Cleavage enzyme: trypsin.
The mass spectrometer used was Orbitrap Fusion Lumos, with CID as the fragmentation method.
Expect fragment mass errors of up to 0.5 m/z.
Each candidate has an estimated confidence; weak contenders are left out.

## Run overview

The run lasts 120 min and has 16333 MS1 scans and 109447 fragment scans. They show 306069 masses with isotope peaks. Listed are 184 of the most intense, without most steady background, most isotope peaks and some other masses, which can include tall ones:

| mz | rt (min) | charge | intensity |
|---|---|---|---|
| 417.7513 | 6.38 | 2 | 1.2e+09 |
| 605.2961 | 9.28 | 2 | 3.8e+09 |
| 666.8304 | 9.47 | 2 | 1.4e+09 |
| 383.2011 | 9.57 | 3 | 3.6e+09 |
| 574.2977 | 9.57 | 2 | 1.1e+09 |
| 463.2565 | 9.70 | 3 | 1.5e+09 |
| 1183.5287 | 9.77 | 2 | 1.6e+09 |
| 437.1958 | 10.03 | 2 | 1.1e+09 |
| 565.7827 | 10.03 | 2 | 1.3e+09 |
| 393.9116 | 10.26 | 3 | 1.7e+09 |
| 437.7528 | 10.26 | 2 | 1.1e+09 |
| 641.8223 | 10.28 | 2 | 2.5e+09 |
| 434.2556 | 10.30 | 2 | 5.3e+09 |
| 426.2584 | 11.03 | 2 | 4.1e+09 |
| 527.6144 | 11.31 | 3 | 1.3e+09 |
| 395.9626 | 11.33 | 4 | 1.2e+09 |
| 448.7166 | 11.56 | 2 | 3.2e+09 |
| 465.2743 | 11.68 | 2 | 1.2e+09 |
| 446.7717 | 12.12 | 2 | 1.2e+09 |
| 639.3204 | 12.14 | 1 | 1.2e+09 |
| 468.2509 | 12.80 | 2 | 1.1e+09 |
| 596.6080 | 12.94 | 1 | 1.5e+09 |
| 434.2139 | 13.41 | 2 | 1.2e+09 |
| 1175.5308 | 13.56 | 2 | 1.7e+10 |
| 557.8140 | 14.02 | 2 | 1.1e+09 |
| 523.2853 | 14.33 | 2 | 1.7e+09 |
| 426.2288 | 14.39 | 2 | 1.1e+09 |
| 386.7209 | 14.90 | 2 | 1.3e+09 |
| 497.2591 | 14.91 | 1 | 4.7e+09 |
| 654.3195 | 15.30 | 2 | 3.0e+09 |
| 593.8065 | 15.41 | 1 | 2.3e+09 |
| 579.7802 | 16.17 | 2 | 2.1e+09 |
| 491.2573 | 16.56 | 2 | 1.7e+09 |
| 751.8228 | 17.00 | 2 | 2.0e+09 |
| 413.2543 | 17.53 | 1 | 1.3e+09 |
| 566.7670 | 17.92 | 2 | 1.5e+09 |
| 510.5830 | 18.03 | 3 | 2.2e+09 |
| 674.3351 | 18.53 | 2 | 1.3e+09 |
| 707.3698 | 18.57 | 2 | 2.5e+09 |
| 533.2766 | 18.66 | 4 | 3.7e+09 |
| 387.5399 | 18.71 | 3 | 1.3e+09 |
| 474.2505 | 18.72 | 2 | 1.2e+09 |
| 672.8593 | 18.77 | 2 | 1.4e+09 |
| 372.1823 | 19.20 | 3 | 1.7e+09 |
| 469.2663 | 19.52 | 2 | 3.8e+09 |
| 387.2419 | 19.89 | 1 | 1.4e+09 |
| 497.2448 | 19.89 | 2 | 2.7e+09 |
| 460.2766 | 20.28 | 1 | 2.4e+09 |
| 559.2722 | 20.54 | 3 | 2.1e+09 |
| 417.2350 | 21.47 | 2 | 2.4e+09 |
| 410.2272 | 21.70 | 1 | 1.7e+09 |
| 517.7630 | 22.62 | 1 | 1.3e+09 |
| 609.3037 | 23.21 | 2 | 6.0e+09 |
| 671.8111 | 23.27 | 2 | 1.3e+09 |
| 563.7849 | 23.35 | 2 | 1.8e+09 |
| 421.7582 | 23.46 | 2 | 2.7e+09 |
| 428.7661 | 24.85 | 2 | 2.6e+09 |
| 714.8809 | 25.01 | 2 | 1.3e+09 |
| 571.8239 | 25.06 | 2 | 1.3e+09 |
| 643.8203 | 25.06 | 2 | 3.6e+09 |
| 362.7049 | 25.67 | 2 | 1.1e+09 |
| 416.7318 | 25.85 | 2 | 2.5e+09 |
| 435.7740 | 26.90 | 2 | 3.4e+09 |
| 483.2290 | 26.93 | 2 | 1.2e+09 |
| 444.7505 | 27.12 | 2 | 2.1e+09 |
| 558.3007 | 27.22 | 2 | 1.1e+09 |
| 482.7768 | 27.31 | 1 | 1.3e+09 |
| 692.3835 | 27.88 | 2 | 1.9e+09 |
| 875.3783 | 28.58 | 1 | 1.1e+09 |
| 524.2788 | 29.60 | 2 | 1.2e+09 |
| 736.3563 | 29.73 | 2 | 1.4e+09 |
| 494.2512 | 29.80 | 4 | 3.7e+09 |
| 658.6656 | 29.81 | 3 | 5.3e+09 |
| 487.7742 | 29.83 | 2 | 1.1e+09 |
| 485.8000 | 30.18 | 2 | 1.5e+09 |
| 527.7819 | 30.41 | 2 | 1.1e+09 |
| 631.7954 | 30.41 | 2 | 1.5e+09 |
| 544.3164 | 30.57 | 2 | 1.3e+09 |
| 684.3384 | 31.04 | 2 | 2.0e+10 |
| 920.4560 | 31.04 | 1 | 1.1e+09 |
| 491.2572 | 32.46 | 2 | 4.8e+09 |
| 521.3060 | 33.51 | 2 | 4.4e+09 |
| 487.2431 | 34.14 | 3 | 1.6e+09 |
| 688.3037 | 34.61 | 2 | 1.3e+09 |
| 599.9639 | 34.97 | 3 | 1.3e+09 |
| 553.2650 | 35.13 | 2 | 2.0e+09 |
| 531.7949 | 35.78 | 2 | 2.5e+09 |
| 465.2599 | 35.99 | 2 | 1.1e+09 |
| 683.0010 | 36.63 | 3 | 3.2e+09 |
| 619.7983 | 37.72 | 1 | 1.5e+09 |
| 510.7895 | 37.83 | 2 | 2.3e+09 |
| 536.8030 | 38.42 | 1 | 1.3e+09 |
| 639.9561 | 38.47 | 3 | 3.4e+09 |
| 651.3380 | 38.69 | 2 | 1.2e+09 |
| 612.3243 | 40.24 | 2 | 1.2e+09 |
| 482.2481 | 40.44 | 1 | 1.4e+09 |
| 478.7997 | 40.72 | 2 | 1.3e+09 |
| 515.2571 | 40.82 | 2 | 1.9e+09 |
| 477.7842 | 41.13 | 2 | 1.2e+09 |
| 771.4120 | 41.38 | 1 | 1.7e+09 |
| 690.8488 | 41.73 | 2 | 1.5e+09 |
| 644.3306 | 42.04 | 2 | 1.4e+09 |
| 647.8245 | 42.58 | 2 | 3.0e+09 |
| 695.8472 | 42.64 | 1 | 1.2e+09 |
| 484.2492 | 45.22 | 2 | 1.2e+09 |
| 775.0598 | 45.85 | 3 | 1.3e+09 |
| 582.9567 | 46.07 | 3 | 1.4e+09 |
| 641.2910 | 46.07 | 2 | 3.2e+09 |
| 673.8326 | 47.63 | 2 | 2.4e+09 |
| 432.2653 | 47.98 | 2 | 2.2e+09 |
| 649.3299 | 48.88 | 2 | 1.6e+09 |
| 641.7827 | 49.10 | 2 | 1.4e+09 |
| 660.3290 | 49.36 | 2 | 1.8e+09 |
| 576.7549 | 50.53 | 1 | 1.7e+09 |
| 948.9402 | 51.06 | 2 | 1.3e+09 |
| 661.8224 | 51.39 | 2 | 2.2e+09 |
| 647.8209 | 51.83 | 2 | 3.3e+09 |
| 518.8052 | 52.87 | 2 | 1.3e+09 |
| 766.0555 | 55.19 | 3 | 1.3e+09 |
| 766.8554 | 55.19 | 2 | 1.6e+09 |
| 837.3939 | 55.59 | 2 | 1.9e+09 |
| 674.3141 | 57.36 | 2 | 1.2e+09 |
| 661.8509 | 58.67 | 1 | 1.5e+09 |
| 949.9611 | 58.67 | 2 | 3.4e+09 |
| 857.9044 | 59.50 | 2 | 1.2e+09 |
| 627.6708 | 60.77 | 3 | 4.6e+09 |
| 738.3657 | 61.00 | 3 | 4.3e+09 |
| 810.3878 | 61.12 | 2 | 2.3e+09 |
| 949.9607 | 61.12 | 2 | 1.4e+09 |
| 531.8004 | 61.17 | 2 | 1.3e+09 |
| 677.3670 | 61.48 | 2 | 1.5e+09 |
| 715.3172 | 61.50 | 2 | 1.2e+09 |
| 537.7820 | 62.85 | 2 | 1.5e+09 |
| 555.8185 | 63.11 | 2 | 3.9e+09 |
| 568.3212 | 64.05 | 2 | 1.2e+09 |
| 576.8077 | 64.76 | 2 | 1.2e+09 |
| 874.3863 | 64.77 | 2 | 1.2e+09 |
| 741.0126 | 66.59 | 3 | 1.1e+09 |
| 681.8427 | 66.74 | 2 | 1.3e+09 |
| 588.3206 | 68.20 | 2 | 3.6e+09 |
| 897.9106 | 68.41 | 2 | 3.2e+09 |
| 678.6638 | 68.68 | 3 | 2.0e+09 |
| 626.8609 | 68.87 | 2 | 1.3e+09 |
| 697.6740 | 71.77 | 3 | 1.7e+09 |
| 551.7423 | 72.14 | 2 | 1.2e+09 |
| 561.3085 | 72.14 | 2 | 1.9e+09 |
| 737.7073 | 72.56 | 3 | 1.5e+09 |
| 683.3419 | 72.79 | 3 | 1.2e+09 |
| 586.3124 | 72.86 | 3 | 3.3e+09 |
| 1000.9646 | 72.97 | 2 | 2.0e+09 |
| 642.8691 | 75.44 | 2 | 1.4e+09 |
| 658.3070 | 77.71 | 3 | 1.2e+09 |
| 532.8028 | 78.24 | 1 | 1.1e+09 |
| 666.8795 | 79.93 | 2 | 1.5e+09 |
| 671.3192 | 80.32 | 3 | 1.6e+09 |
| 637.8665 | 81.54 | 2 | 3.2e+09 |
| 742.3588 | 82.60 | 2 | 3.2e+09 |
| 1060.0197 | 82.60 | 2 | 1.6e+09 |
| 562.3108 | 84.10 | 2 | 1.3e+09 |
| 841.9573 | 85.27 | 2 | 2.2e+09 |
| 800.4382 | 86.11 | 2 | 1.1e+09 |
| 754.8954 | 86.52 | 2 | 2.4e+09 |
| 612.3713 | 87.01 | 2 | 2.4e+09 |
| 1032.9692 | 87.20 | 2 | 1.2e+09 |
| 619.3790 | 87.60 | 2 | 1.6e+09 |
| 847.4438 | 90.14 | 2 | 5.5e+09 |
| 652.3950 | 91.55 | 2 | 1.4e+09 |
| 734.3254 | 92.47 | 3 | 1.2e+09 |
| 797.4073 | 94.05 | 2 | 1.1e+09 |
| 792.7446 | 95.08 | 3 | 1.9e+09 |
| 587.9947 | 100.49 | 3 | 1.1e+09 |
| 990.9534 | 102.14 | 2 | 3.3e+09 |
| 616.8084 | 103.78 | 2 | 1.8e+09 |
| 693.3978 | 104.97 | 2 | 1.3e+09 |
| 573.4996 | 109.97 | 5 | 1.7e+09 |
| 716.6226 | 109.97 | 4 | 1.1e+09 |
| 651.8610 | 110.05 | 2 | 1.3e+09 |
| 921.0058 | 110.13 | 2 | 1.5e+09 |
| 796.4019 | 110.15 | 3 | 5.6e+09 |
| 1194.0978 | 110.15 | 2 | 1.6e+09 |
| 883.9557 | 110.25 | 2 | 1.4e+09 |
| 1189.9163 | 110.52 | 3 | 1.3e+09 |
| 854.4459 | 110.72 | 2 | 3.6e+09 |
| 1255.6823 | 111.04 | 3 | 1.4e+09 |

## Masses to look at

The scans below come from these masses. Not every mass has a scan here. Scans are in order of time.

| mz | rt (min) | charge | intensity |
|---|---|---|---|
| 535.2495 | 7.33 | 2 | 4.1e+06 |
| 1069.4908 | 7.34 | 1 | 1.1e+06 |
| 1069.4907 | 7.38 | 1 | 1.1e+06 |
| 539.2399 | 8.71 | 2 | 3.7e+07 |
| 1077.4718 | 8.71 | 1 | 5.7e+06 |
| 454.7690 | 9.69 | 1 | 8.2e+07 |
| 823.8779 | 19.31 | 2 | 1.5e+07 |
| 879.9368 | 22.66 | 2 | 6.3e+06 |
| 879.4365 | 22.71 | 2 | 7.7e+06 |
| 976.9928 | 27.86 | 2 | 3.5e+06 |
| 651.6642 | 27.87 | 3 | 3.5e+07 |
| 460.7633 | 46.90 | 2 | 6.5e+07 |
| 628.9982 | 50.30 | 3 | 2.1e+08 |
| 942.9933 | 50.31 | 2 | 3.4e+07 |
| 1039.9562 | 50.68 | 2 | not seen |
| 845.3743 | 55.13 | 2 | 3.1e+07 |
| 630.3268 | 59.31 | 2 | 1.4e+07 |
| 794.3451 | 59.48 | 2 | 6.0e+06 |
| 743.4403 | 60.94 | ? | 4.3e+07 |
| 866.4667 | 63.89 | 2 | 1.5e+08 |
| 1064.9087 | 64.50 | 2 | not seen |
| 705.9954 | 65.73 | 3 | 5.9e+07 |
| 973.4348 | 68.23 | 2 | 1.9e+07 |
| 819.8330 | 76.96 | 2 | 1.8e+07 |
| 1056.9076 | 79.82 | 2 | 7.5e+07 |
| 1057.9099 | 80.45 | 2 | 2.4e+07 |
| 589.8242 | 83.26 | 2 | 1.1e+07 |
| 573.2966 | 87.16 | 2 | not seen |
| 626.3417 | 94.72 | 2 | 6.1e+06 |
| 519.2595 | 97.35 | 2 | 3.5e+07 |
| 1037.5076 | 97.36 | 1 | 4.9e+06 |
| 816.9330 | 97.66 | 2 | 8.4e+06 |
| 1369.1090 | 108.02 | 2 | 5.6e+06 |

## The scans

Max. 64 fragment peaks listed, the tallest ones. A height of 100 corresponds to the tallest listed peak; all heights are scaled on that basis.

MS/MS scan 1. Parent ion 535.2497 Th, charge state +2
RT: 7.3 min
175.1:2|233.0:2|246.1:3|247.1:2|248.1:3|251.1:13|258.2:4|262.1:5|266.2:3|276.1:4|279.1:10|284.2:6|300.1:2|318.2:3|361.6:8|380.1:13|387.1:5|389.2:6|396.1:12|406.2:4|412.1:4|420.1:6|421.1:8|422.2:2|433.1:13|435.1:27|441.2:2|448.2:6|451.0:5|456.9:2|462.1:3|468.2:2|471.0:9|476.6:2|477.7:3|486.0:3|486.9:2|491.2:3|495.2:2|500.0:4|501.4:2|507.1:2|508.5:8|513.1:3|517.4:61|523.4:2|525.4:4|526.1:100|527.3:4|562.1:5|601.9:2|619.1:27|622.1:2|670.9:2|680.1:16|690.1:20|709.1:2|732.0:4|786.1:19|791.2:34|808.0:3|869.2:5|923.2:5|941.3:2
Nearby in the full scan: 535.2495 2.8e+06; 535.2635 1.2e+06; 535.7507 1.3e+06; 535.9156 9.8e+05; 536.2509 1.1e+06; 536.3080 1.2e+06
Peptide: DYTAGNSVSR, probability 0.99
Annotated peaks:
y1	175.1
a2	251.1
y2	262.1
b2	279.1
b3	380.1
y8++	396.1
b4-H2O	433.1
y4	448.2
b4	451.0
prec-H2O++	526.1
y5	562.1
y6	619.1
b6	622.1
y7	690.1
b7	709.1
y8	791.2

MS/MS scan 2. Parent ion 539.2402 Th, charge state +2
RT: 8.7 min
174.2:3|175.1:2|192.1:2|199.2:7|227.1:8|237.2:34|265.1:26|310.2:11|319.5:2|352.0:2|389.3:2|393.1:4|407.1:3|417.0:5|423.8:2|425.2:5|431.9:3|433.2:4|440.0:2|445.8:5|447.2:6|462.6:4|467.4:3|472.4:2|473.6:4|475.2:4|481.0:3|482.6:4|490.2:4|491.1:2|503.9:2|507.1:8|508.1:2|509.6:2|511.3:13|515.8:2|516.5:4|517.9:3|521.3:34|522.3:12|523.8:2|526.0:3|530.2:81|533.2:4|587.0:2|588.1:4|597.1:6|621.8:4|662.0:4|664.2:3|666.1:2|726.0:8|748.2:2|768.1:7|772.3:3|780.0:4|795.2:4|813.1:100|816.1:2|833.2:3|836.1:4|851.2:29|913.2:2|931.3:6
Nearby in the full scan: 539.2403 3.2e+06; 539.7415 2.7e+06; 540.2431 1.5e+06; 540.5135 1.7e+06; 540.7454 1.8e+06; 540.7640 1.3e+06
Peptide: TYSEATDYK, probability 0.99
Annotated peaks:
a2	237.2
b2	265.1
y2	310.2
b3	352.0
y3	425.2
b4	481.0
prec-H2O++	530.2
y5	597.1
b7	768.1
y7-H2O	795.2
y7	813.1
b8	931.3

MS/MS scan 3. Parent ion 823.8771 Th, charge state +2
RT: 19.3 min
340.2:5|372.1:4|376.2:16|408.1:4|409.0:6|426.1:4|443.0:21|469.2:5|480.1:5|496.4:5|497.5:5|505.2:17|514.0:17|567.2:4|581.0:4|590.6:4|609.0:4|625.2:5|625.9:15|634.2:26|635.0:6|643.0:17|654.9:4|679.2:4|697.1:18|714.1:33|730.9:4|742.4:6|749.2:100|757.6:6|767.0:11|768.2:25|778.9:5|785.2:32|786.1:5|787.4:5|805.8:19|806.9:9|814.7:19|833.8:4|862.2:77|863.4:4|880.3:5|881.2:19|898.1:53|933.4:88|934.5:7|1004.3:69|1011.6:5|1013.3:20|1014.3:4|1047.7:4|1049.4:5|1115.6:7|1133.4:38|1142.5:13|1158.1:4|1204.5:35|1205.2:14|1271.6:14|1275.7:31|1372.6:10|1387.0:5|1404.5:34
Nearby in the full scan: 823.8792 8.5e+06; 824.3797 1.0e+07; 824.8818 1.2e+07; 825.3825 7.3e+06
Peptide: NQEAAEAAIDEETQK, probability 0.99
Annotated peaks:
b3	372.1
y3	376.2
b4-NH3	426.1
b4	443.0
y4	505.2
b5	514.0
y10++	567.2
b6-H2O	625.2
b6-NH3	625.9
y5	634.2
y5 isotope	635.0
b6	643.0
b7-NH3	697.1
b7	714.1
y6	749.2
y14++	767.0
b8-NH3	768.2
b8	785.2
b8 isotope	786.1
prec-H2O++	814.7
y7	862.2
y7 isotope	863.4
b9-H2O	880.3
b9-NH3	881.2
b9	898.1
y8	933.4
y8 isotope	934.5
y9	1004.3
b10	1013.3
b10 isotope	1014.3
y10	1133.4
b11	1142.5
y11	1204.5
b12	1271.6
y12	1275.7
b13	1372.6
y13	1404.5

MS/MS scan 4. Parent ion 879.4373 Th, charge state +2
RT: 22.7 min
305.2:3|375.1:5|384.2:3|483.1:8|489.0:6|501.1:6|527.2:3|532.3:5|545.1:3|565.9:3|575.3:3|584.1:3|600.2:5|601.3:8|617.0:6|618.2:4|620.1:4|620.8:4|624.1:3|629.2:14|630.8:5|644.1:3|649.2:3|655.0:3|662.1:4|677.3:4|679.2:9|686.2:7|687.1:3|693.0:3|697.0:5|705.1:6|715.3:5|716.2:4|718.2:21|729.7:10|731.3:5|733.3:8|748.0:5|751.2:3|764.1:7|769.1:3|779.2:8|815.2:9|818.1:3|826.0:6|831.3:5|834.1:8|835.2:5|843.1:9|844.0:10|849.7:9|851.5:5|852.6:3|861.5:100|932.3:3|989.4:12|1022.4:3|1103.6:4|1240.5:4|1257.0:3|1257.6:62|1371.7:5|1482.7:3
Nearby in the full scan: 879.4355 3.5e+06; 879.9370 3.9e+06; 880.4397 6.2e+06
Peptide: EAVSNPGNGTITQNVEK, probability 0.99
Annotated peaks:
y3	375.1
b5-H2O	483.1
y4	489.0
b5	501.1
y5-NH3	600.2
y5	617.0
y12++	629.2
y13++	686.2
y6	718.2
y14++	729.7
b8-H2O	751.2
b8	769.1
y15++	779.2
y16++	815.2
y7	831.3
y8	932.3
y9	989.4
b11-H2O	1022.4
y10	1103.6
y12-NH3	1240.5
y12	1257.6
y13	1371.7
b15	1482.7

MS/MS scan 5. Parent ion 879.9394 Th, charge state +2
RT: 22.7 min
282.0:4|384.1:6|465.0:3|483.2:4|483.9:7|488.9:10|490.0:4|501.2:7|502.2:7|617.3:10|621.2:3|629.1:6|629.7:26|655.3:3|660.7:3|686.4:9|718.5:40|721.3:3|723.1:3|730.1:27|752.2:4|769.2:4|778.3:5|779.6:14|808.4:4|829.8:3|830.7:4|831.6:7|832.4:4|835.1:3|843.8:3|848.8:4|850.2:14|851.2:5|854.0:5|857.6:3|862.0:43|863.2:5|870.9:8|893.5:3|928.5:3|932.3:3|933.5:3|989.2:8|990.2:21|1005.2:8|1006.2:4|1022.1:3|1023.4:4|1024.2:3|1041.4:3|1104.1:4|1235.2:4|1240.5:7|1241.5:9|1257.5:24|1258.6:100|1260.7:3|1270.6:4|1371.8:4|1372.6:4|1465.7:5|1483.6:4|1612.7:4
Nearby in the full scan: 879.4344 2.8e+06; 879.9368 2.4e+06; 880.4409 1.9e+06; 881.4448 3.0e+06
Relative to scan 4, the neutral mass is about 1.00 Da heavier. Shared peaks include that scan's b5, y4, y5, y6, y7, y9 and y14++.
Peptide: EAVSNPGN(deam)GTITQNVEK, probability 0.80; or EAVSNPGNGTITQNVEK isolated at M+1, probability 0.05
The 1 Da shift has two readings: isotope or deamidation.
Annotated peaks, taking the likeliest candidate:
b3-H2O	282.0
b5-H2O	483.2
y4	488.9
y4 isotope	490.0
b5	501.2
y5	617.3
y12++	629.7
b7	655.3
y6	718.5
y14++	730.1
b8-H2O	752.2
y7	831.6
prec-H2O++	870.9
b10	928.5
y9	989.2
b11-H2O	1023.4
b11	1041.4
y12-H2O	1240.5
y12-NH3	1241.5
y12	1258.6
b13	1270.6
b15-H2O	1465.7
b15	1483.6

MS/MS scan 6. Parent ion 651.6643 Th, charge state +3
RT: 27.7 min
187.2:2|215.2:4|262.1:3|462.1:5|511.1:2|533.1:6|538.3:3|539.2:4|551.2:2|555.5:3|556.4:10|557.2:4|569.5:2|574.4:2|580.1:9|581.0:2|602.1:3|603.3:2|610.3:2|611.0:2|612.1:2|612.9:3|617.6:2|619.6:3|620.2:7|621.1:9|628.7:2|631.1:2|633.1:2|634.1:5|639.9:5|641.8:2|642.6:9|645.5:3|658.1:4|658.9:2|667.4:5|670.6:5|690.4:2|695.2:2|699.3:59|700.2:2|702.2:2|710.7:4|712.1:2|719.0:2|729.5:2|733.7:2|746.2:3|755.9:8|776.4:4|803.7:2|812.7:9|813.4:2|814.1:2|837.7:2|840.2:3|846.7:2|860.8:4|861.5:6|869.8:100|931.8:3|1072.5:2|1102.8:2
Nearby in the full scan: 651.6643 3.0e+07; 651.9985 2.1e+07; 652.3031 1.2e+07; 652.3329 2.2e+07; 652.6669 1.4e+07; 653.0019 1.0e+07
Peptide: TINNLGVQHENLSAAESR, probability 0.99
Annotated peaks:
b2	215.2
y2	262.1
y4	462.1
y5	533.1
b5-H2O	538.3
b5-NH3	539.2
b5	556.4
y6	620.2
y11++	621.1
b12++	667.4
y13++	699.3
b13++	710.7
y14++	755.9
y15++	812.7
y16++	869.8

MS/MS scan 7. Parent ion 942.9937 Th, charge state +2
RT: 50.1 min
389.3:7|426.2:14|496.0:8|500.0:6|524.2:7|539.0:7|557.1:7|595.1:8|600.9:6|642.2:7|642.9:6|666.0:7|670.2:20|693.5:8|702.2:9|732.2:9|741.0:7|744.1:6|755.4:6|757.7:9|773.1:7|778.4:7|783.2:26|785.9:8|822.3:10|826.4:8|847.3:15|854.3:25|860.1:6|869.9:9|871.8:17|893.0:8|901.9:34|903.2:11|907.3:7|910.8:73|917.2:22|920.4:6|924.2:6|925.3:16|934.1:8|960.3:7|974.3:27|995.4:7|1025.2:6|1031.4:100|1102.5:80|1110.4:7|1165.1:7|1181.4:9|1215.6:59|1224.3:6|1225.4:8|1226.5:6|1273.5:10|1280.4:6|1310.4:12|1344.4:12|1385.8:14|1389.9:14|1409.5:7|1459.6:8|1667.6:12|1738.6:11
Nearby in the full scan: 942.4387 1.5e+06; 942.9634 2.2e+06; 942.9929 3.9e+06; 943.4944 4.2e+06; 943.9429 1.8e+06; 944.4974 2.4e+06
Peptide: AAVEEGIIAGGGSAYIHAAK, probability 0.99
Annotated peaks:
y4	426.2
b5	500.0
b6	557.1
a7	642.2
b7	670.2
y6	702.2
y16++	757.7
y7	773.1
b8	783.2
y17++	822.3
a9	826.4
b9	854.3
b19++	869.9
y18++	871.8
y19++	907.3
y9	917.2
y10	974.3
b12	1025.2
y11	1031.4
y12	1102.5
y13	1215.6
b16	1459.6
b18	1667.6
b19	1738.6

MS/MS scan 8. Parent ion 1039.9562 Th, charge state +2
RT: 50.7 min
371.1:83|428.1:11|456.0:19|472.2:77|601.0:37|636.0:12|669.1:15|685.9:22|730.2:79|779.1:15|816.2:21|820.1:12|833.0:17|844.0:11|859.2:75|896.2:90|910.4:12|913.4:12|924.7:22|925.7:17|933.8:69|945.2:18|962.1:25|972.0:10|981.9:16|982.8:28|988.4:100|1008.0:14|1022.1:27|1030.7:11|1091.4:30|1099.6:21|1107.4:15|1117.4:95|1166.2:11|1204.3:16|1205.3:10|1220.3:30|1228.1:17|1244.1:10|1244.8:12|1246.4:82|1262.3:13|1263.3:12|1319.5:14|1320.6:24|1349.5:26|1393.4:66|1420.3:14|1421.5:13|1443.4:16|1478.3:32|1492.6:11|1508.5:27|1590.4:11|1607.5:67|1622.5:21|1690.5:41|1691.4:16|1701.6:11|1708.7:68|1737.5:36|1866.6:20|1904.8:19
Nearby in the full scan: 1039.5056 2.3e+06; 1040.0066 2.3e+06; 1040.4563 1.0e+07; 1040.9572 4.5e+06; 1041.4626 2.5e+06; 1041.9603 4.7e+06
Peptide: IVEDNDFEEEEEETPVR, probability 0.99
Annotated peaks:
y3	371.1
y4	472.2
y5	601.0
b6-NH3	669.1
b6	685.9
y6	730.2
b7-NH3	816.2
b7	833.0
y7	859.2
y15++	933.8
b8-NH3	945.2
b8	962.1
y8	988.4
prec-H2O++	1030.7
b9	1091.4
y9	1117.4
b10	1220.3
y10	1246.4
b11	1349.5
y11	1393.4
b12	1478.3
y12	1508.5
b13-NH3	1590.4
b13	1607.5
y13	1622.5
b14-H2O	1690.5
b14-H2O isotope	1691.4
b14	1708.7
y14	1737.5
y15	1866.6
b16	1904.8

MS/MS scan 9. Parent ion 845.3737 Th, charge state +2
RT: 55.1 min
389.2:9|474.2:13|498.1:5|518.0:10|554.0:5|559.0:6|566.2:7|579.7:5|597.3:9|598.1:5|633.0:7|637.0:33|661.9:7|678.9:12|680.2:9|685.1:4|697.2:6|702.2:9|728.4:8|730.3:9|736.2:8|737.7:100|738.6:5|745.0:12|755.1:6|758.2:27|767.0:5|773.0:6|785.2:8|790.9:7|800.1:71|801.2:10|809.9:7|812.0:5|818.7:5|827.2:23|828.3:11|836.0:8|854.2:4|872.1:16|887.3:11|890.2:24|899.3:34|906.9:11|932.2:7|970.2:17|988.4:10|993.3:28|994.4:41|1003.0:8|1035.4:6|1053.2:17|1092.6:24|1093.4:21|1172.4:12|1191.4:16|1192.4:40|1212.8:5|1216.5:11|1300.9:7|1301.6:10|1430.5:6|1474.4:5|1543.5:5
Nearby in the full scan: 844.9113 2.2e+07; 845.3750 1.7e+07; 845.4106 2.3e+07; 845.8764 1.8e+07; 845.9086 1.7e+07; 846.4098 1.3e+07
Peptide: SLTSEDSAVYYC(nem)AR, probability 0.99
Annotated peaks:
b4	389.2
y3	474.2
b5	518.0
b6	633.0
y4	637.0
b7-H2O	702.2
y12-H2O++	736.2
y5	800.1
y5 isotope	801.2
b9	890.2
y6	899.3
y7	970.2
b10-H2O	1035.4
b10	1053.2
y9	1172.4
b11	1216.5
y10	1301.6

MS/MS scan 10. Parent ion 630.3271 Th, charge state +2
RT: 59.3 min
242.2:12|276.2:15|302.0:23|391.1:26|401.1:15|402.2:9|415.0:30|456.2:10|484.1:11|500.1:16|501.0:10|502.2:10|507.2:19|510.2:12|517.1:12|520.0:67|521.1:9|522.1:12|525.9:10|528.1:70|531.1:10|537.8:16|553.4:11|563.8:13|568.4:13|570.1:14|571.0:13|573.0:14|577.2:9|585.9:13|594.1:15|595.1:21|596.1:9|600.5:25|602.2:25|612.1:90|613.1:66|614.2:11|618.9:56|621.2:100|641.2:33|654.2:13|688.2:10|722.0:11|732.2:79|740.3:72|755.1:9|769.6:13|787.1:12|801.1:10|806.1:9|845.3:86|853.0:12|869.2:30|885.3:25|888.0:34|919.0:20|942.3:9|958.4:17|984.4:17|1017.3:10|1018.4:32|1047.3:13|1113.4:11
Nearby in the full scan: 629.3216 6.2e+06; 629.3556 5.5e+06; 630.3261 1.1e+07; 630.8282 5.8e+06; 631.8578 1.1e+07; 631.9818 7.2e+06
Peptide: DGEILLVEN(deam)TR, probability 0.99
Annotated peaks:
y2	276.2
b3	302.0
y3	391.1
b4	415.0
b5-H2O	510.2
y4	520.0
y4 isotope	521.1
b5	528.1
y10++	573.0
y5-NH3	602.2
y5	618.9
prec-H2O++	621.2
b6	641.2
y6	732.2
b7	740.3
y7	845.3
b8	869.2
y8	958.4
b9	984.4

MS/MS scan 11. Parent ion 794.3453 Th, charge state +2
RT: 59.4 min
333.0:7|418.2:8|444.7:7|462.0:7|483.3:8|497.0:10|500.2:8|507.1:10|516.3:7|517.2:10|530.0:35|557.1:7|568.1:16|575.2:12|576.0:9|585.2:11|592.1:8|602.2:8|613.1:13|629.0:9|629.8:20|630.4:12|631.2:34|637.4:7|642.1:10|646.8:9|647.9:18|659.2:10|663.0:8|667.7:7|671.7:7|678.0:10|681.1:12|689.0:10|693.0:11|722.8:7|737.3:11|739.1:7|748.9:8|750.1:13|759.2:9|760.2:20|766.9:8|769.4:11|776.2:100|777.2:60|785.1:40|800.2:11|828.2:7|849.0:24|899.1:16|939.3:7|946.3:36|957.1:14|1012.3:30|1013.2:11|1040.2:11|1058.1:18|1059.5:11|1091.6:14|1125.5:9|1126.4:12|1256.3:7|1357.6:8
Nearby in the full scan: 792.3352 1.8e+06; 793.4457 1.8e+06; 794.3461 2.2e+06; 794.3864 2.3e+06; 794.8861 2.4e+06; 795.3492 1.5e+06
Peptide: MEAMIYSMTPEER, probability 0.99
Annotated peaks:
y4	530.0
y5-H2O	613.1
y5	631.2
b6	739.1
prec-H2O++	785.1
y7	849.0
b8-H2O	939.3
b8	957.1
y8	1012.3
y8 isotope	1013.2
b9-H2O	1040.2
b9	1058.1
y9	1125.5

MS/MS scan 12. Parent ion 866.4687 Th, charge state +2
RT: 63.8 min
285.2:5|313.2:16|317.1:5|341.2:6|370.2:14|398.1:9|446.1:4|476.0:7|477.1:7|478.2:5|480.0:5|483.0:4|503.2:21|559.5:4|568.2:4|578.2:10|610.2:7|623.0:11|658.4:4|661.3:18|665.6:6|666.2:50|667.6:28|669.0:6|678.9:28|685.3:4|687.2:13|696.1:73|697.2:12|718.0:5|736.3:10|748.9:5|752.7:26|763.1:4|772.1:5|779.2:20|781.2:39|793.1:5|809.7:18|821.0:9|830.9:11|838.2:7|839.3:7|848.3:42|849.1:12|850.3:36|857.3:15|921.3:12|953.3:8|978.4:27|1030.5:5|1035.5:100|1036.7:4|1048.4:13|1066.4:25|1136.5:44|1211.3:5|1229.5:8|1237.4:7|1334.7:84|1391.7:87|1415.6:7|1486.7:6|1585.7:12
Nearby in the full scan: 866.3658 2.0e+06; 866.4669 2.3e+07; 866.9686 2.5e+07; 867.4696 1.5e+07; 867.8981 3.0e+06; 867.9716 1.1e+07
Peptide: IGGIGPTTGGAAIYGEAVK, probability 0.99
Annotated peaks:
a4	313.2
y3	317.1
b4	341.2
a5	370.2
b5	398.1
y4	446.1
b6-H2O	477.1
y5	503.2
a7	568.2
b7-H2O	578.2
y13-H2O++	610.2
y6	666.2
y15-H2O++	687.2
y15++	696.1
b9-H2O	736.3
y16++	752.7
y7	779.2
y17++	781.2
y18++	809.7
y8	850.3
prec-H2O++	857.3
y9	921.3
b12	953.3
y10	978.4
y11	1035.5
b13-H2O	1048.4
b13	1066.4
y12	1136.5
b14	1229.5
y13	1237.4
y14	1334.7
y15	1391.7
b16	1415.6
b18	1585.7

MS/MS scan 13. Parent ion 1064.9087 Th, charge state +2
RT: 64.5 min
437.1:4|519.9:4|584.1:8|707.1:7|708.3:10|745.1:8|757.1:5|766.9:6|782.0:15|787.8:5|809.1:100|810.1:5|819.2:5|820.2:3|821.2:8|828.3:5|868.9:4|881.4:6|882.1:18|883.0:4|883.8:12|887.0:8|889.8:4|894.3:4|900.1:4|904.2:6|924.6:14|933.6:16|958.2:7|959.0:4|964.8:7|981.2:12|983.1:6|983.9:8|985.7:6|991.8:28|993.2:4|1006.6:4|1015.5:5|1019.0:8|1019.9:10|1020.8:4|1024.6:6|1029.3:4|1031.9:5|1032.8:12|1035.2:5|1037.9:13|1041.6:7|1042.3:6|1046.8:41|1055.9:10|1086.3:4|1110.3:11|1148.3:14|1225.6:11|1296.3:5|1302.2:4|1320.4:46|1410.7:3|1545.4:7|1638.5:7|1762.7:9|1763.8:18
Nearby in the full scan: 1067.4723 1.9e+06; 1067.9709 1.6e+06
Peptide: YVC(nem)C(nem)NADEGDPGAFM(ox)DR, probability 0.99
Annotated peaks:
y3	437.1
y4	584.1
y7	809.1
y7 isotope	810.1
b6-NH3	887.0
b6	904.2
y15++	933.6
y9	981.2
y16++	983.1
b7	1019.0
prec-H2O++	1055.9
y10	1110.3
b8	1148.3
y11	1225.6
y12	1296.3
b10-H2O	1302.2
b10	1320.4
b13	1545.4
y14	1638.5

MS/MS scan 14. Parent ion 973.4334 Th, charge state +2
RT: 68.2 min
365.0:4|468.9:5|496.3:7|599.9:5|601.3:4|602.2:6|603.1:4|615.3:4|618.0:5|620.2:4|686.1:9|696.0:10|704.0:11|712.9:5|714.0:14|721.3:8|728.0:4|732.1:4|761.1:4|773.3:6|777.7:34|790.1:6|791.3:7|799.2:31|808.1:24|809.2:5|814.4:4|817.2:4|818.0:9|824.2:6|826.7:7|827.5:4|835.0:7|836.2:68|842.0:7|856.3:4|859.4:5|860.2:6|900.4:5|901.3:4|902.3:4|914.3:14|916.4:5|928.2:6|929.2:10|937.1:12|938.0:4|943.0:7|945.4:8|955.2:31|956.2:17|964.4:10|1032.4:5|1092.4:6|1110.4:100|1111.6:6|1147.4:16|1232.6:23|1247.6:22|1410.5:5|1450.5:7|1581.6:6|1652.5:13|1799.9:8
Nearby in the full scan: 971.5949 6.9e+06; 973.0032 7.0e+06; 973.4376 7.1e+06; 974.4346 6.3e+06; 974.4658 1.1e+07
Peptide: LYDGSYHPVDSSEMAFK, probability 0.99
Annotated peaks:
y3	365.0
y4	496.3
y14++	777.7
y7	799.2
a7	808.1
b7-H2O or b15-H2O++	818.0
b7	836.2
y8	914.3
prec-H2O++	964.4
b9	1032.4
y10-H2O	1092.4
y10	1110.4
y10 isotope	1111.6
b10	1147.4
y11	1247.6
y12	1410.5
b13	1450.5
b14	1581.6
b15	1652.5
b16	1799.9

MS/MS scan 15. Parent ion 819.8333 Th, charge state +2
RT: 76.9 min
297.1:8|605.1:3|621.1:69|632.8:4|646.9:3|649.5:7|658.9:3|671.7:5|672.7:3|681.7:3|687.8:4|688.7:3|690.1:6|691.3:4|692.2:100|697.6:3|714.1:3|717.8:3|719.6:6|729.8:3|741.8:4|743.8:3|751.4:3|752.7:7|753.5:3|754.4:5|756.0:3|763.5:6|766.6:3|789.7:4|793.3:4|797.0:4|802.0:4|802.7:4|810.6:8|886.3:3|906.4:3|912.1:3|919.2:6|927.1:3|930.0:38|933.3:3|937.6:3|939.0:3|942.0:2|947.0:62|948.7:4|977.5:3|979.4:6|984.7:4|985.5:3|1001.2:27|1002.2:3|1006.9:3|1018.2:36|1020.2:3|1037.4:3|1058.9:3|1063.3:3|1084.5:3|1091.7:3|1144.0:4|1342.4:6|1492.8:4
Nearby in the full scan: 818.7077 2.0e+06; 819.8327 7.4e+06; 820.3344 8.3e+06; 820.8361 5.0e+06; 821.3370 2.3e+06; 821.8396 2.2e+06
Peptide: DNMEDDNIAPNLYD, probability 0.75
Annotated peaks:
y2	297.1
b5	605.1
y5	621.1
y6	692.2
prec-H2O++	810.6
y8	919.2
b8-NH3	930.0
b8	947.0
b9-NH3	1001.2
b9-NH3 isotope	1002.2
b9	1018.2
b12	1342.4

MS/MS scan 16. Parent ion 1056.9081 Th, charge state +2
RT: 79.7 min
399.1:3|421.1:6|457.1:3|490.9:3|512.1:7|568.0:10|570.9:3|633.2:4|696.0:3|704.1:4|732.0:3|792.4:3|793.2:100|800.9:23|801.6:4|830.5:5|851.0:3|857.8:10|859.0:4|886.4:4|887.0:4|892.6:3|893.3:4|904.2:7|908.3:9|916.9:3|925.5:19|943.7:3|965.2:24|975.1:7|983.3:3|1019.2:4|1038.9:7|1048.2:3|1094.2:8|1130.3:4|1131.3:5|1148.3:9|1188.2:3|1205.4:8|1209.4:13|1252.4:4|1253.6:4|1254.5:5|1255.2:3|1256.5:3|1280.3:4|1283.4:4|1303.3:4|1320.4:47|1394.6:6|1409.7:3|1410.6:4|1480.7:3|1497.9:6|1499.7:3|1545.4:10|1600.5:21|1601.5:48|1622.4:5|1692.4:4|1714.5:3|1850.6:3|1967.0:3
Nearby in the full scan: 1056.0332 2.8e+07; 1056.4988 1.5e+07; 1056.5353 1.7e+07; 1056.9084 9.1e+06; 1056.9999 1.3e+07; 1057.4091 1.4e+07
Relative to scan 13, the neutral mass is about 16.00 Da lighter. The peaks in common include that scan's b6, b7, b8, b10 and b13. Shifted by that mass: that scan's y3 to 421.1, y4 to 568.0, y7 to 793.2, y9 to 965.2, y10 to 1094.2.
Peptide: YVC(nem)C(nem)NADEGDPGAFMDR, probability 0.99
Annotated peaks:
y3	421.1
b3	490.9
y4	568.0
y7	793.2
b6	904.2
y8	908.3
y15++	925.5
y9	965.2
b7	1019.2
y10	1094.2
b8-H2O	1130.3
b8-NH3	1131.3
b8	1148.3
b9	1205.4
y11	1209.4
y12	1280.3
b10-NH3	1303.3
b10	1320.4
y13	1394.6
b13	1545.4
y14	1622.4
b14	1692.4
y15	1850.6

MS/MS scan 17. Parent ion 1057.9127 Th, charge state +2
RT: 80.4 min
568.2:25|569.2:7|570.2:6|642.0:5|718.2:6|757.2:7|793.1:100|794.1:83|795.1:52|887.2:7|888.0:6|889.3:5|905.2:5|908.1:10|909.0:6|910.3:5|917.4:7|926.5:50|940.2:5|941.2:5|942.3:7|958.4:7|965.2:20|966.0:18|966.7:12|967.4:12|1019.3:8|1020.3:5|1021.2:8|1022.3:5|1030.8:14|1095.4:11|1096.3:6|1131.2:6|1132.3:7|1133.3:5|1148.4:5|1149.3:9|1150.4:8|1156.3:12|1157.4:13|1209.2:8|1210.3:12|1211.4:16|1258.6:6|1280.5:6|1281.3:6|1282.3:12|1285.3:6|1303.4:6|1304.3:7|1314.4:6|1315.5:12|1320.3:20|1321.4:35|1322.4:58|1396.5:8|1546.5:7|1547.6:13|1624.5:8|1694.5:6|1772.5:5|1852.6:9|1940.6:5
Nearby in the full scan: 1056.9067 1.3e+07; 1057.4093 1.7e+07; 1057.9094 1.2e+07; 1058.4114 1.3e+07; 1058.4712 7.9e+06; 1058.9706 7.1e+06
Peptide: YVC(nem)C(nem)N(deam)ADEGDPGAFMDR isolated at M+1, probability 0.85
Annotated peaks:
y4	568.2
y4 isotope	569.2
y7	793.1
b6-H2O	887.2
b6	905.2
y8	908.1
y8 isotope	909.0
y15++	926.5
y9	965.2
y16-H2O++	966.7
b8-H2O	1131.2
b8-NH3	1132.3
b8-NH3 isotope	1133.3
b8	1149.3
b8 isotope	1150.4
y11	1209.2
y12	1280.5
y12 isotope	1281.3
b10-H2O	1303.4
b10-NH3	1304.3
b10	1321.4
b13	1546.5

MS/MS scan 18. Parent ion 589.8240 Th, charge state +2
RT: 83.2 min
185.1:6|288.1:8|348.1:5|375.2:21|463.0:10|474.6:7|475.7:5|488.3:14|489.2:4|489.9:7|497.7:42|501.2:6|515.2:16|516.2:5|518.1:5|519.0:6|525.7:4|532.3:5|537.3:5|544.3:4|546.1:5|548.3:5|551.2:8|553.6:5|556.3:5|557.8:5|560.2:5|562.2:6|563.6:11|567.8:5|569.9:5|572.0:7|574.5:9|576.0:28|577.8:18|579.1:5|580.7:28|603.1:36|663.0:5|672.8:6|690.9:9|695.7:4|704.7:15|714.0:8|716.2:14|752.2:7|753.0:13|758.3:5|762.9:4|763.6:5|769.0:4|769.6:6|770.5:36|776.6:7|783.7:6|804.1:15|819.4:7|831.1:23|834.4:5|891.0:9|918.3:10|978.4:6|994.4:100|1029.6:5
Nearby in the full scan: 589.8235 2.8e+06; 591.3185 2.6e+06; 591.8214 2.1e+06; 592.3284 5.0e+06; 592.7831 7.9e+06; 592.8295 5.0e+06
Peptide: AIYDIDLSLR, probability 0.99
Annotated peaks:
b2	185.1
y2	288.1
b3	348.1
y3	375.2
b4	463.0
y4	488.3
y4 isotope	489.2
y8++	497.7
b5	576.0
prec-H2O++	580.7
y5	603.1
b6	690.9
y6	716.2
b7	804.1
y7	831.1
b8	891.0
y8	994.4

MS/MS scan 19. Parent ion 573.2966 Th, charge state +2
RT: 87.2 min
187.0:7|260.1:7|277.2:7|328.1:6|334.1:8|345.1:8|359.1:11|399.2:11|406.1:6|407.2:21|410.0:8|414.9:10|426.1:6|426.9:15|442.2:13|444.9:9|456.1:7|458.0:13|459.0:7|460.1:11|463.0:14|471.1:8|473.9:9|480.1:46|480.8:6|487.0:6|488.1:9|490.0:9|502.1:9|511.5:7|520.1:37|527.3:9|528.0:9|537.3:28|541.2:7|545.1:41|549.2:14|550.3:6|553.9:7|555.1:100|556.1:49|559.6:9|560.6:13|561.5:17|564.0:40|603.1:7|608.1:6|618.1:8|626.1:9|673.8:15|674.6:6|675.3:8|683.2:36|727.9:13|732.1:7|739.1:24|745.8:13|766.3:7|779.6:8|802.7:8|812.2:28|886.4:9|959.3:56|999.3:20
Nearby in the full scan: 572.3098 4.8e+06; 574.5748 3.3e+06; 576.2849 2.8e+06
Peptide: GEFEYLFLK, probability 0.99
Annotated peaks:
b2	187.0
y2	260.1
b3	334.1
y3	407.2
b4	463.0
y7++	480.1
y4-H2O	502.1
y4	520.1
y8++	545.1
prec-H2O++	564.0
b5-H2O	608.1
b5	626.1
y5	683.2
b6	739.1
y6	812.2
y7	959.3
b8	999.3

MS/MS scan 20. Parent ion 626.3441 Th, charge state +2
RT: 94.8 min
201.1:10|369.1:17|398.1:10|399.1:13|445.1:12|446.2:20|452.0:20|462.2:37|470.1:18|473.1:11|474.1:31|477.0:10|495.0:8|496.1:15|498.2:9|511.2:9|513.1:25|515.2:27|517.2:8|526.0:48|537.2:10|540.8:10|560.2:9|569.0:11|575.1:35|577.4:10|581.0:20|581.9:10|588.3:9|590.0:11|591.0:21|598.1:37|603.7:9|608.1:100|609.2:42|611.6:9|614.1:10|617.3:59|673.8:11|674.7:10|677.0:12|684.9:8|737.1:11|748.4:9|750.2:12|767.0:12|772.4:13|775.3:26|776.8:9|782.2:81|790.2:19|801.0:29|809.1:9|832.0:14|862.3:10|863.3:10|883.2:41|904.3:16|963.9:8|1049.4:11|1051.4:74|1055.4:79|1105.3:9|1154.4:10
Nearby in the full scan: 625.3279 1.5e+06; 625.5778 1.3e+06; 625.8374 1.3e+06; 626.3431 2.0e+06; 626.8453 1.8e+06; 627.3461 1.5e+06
Peptide: SIFETVISLDK, probability 0.99
Annotated peaks:
b2	201.1
y4-NH3	445.1
y4	462.2
b4	477.0
y9++	526.0
b5-H2O	560.2
y5	575.1
prec-H2O++	617.3
b6	677.0
b7-H2O	772.4
y7	775.3
b7	790.2
y8	904.3
y9	1051.4
b10	1105.3

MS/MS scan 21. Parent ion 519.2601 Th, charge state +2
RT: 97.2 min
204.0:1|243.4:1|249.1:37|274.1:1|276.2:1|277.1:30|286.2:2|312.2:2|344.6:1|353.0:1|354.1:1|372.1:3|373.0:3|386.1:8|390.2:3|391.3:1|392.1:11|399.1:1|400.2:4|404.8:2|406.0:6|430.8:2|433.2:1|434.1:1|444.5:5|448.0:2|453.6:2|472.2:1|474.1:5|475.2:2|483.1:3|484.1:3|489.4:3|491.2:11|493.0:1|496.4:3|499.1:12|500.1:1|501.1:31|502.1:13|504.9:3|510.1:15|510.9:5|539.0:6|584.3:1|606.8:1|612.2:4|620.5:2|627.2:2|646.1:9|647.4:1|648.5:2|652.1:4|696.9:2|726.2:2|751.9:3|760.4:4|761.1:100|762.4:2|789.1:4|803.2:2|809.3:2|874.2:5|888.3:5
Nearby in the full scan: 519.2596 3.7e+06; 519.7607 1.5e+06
Peptide: YLDFIHVM, probability 0.99
Annotated peaks:
y2 or a2	249.1
b2	277.1
y3	386.1
b3	392.1
y4	499.1
y4 isotope	500.1
prec-H2O++	510.1
b4	539.0
y5	646.1
b5	652.1
y6	761.1
b6	789.1
y7	874.2
b7	888.3

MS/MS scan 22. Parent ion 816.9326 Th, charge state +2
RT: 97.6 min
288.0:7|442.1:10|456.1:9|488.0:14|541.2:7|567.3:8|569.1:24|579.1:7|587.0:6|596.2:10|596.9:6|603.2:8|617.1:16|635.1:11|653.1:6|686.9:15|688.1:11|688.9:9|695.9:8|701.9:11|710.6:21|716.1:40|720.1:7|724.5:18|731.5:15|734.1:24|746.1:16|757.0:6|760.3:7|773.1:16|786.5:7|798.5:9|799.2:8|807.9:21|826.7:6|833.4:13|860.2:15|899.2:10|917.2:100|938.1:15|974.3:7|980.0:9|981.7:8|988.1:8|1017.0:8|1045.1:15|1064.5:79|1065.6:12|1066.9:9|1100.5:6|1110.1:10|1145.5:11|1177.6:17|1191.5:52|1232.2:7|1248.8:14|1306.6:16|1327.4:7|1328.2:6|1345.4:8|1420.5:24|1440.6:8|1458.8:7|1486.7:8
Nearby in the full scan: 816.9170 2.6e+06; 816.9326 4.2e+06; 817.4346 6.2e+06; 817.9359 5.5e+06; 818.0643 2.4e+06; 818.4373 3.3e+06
Peptide: ALAEALFGNEESIIR, probability 0.99
Annotated peaks:
y2	288.0
b5	456.1
y4	488.0
a6	541.2
b6	569.1
y5	617.1
b7	716.1
y6	746.1
b8	773.1
prec-H2O++	807.9
y7	860.2
y8-H2O	899.2
y8	917.2
y9	1064.5
y9 isotope	1065.6
b12	1232.2
b13-H2O	1327.4
b13	1345.4
b14-H2O	1440.6

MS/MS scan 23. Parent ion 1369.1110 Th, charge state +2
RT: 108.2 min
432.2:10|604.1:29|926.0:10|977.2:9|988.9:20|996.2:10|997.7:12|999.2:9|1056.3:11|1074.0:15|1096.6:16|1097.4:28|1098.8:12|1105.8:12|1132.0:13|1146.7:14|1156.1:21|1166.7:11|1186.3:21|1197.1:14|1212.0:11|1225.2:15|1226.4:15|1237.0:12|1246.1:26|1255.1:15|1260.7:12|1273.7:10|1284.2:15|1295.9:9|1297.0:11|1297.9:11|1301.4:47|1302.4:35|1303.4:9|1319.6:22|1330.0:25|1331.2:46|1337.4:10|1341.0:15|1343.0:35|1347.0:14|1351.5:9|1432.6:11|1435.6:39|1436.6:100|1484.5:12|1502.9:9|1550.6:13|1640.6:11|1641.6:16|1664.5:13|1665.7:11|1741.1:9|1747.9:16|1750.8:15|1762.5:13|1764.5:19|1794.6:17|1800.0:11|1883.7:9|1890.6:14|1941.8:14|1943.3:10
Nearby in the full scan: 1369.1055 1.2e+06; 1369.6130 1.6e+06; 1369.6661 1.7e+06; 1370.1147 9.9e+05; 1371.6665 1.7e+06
Peptide: NNDTVHDFENDPIETYIDGDWVK isolated at M+1, probability 0.70; or NNDTVHDFEN(deam)DPIETYIDGDWVK, probability 0.25
The 1 Da shift has two readings: isotope or deamidation.
Annotated peaks, taking the likeliest candidate:
y3	432.2
y5	604.1
b8-NH3	926.0
y8-H2O	977.2
y19++	1146.7
b10	1186.3
y20++	1197.1
y10	1225.2
b11-NH3	1284.2
b11	1301.4
b11 isotope	1302.4
y12	1435.6
y13	1550.6
b14	1640.6
y14	1664.5
y14 isotope	1665.7

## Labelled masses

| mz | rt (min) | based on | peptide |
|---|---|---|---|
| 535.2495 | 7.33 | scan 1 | DYTAGNSVSR |
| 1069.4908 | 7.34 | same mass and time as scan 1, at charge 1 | DYTAGNSVSR |
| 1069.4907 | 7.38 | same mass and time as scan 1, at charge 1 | DYTAGNSVSR |
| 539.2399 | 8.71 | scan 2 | TYSEATDYK |
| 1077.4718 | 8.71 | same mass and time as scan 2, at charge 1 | TYSEATDYK |
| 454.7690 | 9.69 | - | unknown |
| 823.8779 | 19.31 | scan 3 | NQEAAEAAIDEETQK |
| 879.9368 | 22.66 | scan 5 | EAVSNPGN(deam)GTITQNVEK (uncertain) |
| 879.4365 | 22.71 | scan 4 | EAVSNPGNGTITQNVEK |
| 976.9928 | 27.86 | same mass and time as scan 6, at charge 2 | TINNLGVQHENLSAAESR |
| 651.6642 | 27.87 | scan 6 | TINNLGVQHENLSAAESR |
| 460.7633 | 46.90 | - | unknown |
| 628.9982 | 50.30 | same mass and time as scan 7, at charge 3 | AAVEEGIIAGGGSAYIHAAK |
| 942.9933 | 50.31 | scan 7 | AAVEEGIIAGGGSAYIHAAK |
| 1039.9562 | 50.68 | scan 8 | IVEDNDFEEEEEETPVR |
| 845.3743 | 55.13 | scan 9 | SLTSEDSAVYYC(nem)AR |
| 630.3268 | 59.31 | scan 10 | DGEILLVEN(deam)TR |
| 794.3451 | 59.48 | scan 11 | MEAMIYSMTPEER |
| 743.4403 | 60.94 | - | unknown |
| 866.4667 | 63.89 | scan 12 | IGGIGPTTGGAAIYGEAVK |
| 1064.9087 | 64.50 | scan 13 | YVC(nem)C(nem)NADEGDPGAFM(ox)DR |
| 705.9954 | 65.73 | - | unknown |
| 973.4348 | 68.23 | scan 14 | LYDGSYHPVDSSEMAFK |
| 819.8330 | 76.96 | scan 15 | DNMEDDNIAPNLYD (uncertain) |
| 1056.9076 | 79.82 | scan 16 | YVC(nem)C(nem)NADEGDPGAFMDR |
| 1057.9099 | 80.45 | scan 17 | YVC(nem)C(nem)N(deam)ADEGDPGAFMDR isolated at M+1 |
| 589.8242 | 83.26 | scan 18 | AIYDIDLSLR |
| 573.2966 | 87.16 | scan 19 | GEFEYLFLK |
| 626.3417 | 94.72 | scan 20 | SIFETVISLDK |
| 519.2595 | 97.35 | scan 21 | YLDFIHVM |
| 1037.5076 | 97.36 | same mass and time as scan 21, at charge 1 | YLDFIHVM |
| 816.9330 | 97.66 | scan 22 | ALAEALFGNEESIIR |
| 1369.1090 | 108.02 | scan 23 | NNDTVHDFENDPIETYIDGDWVK isolated at M+1 (uncertain) |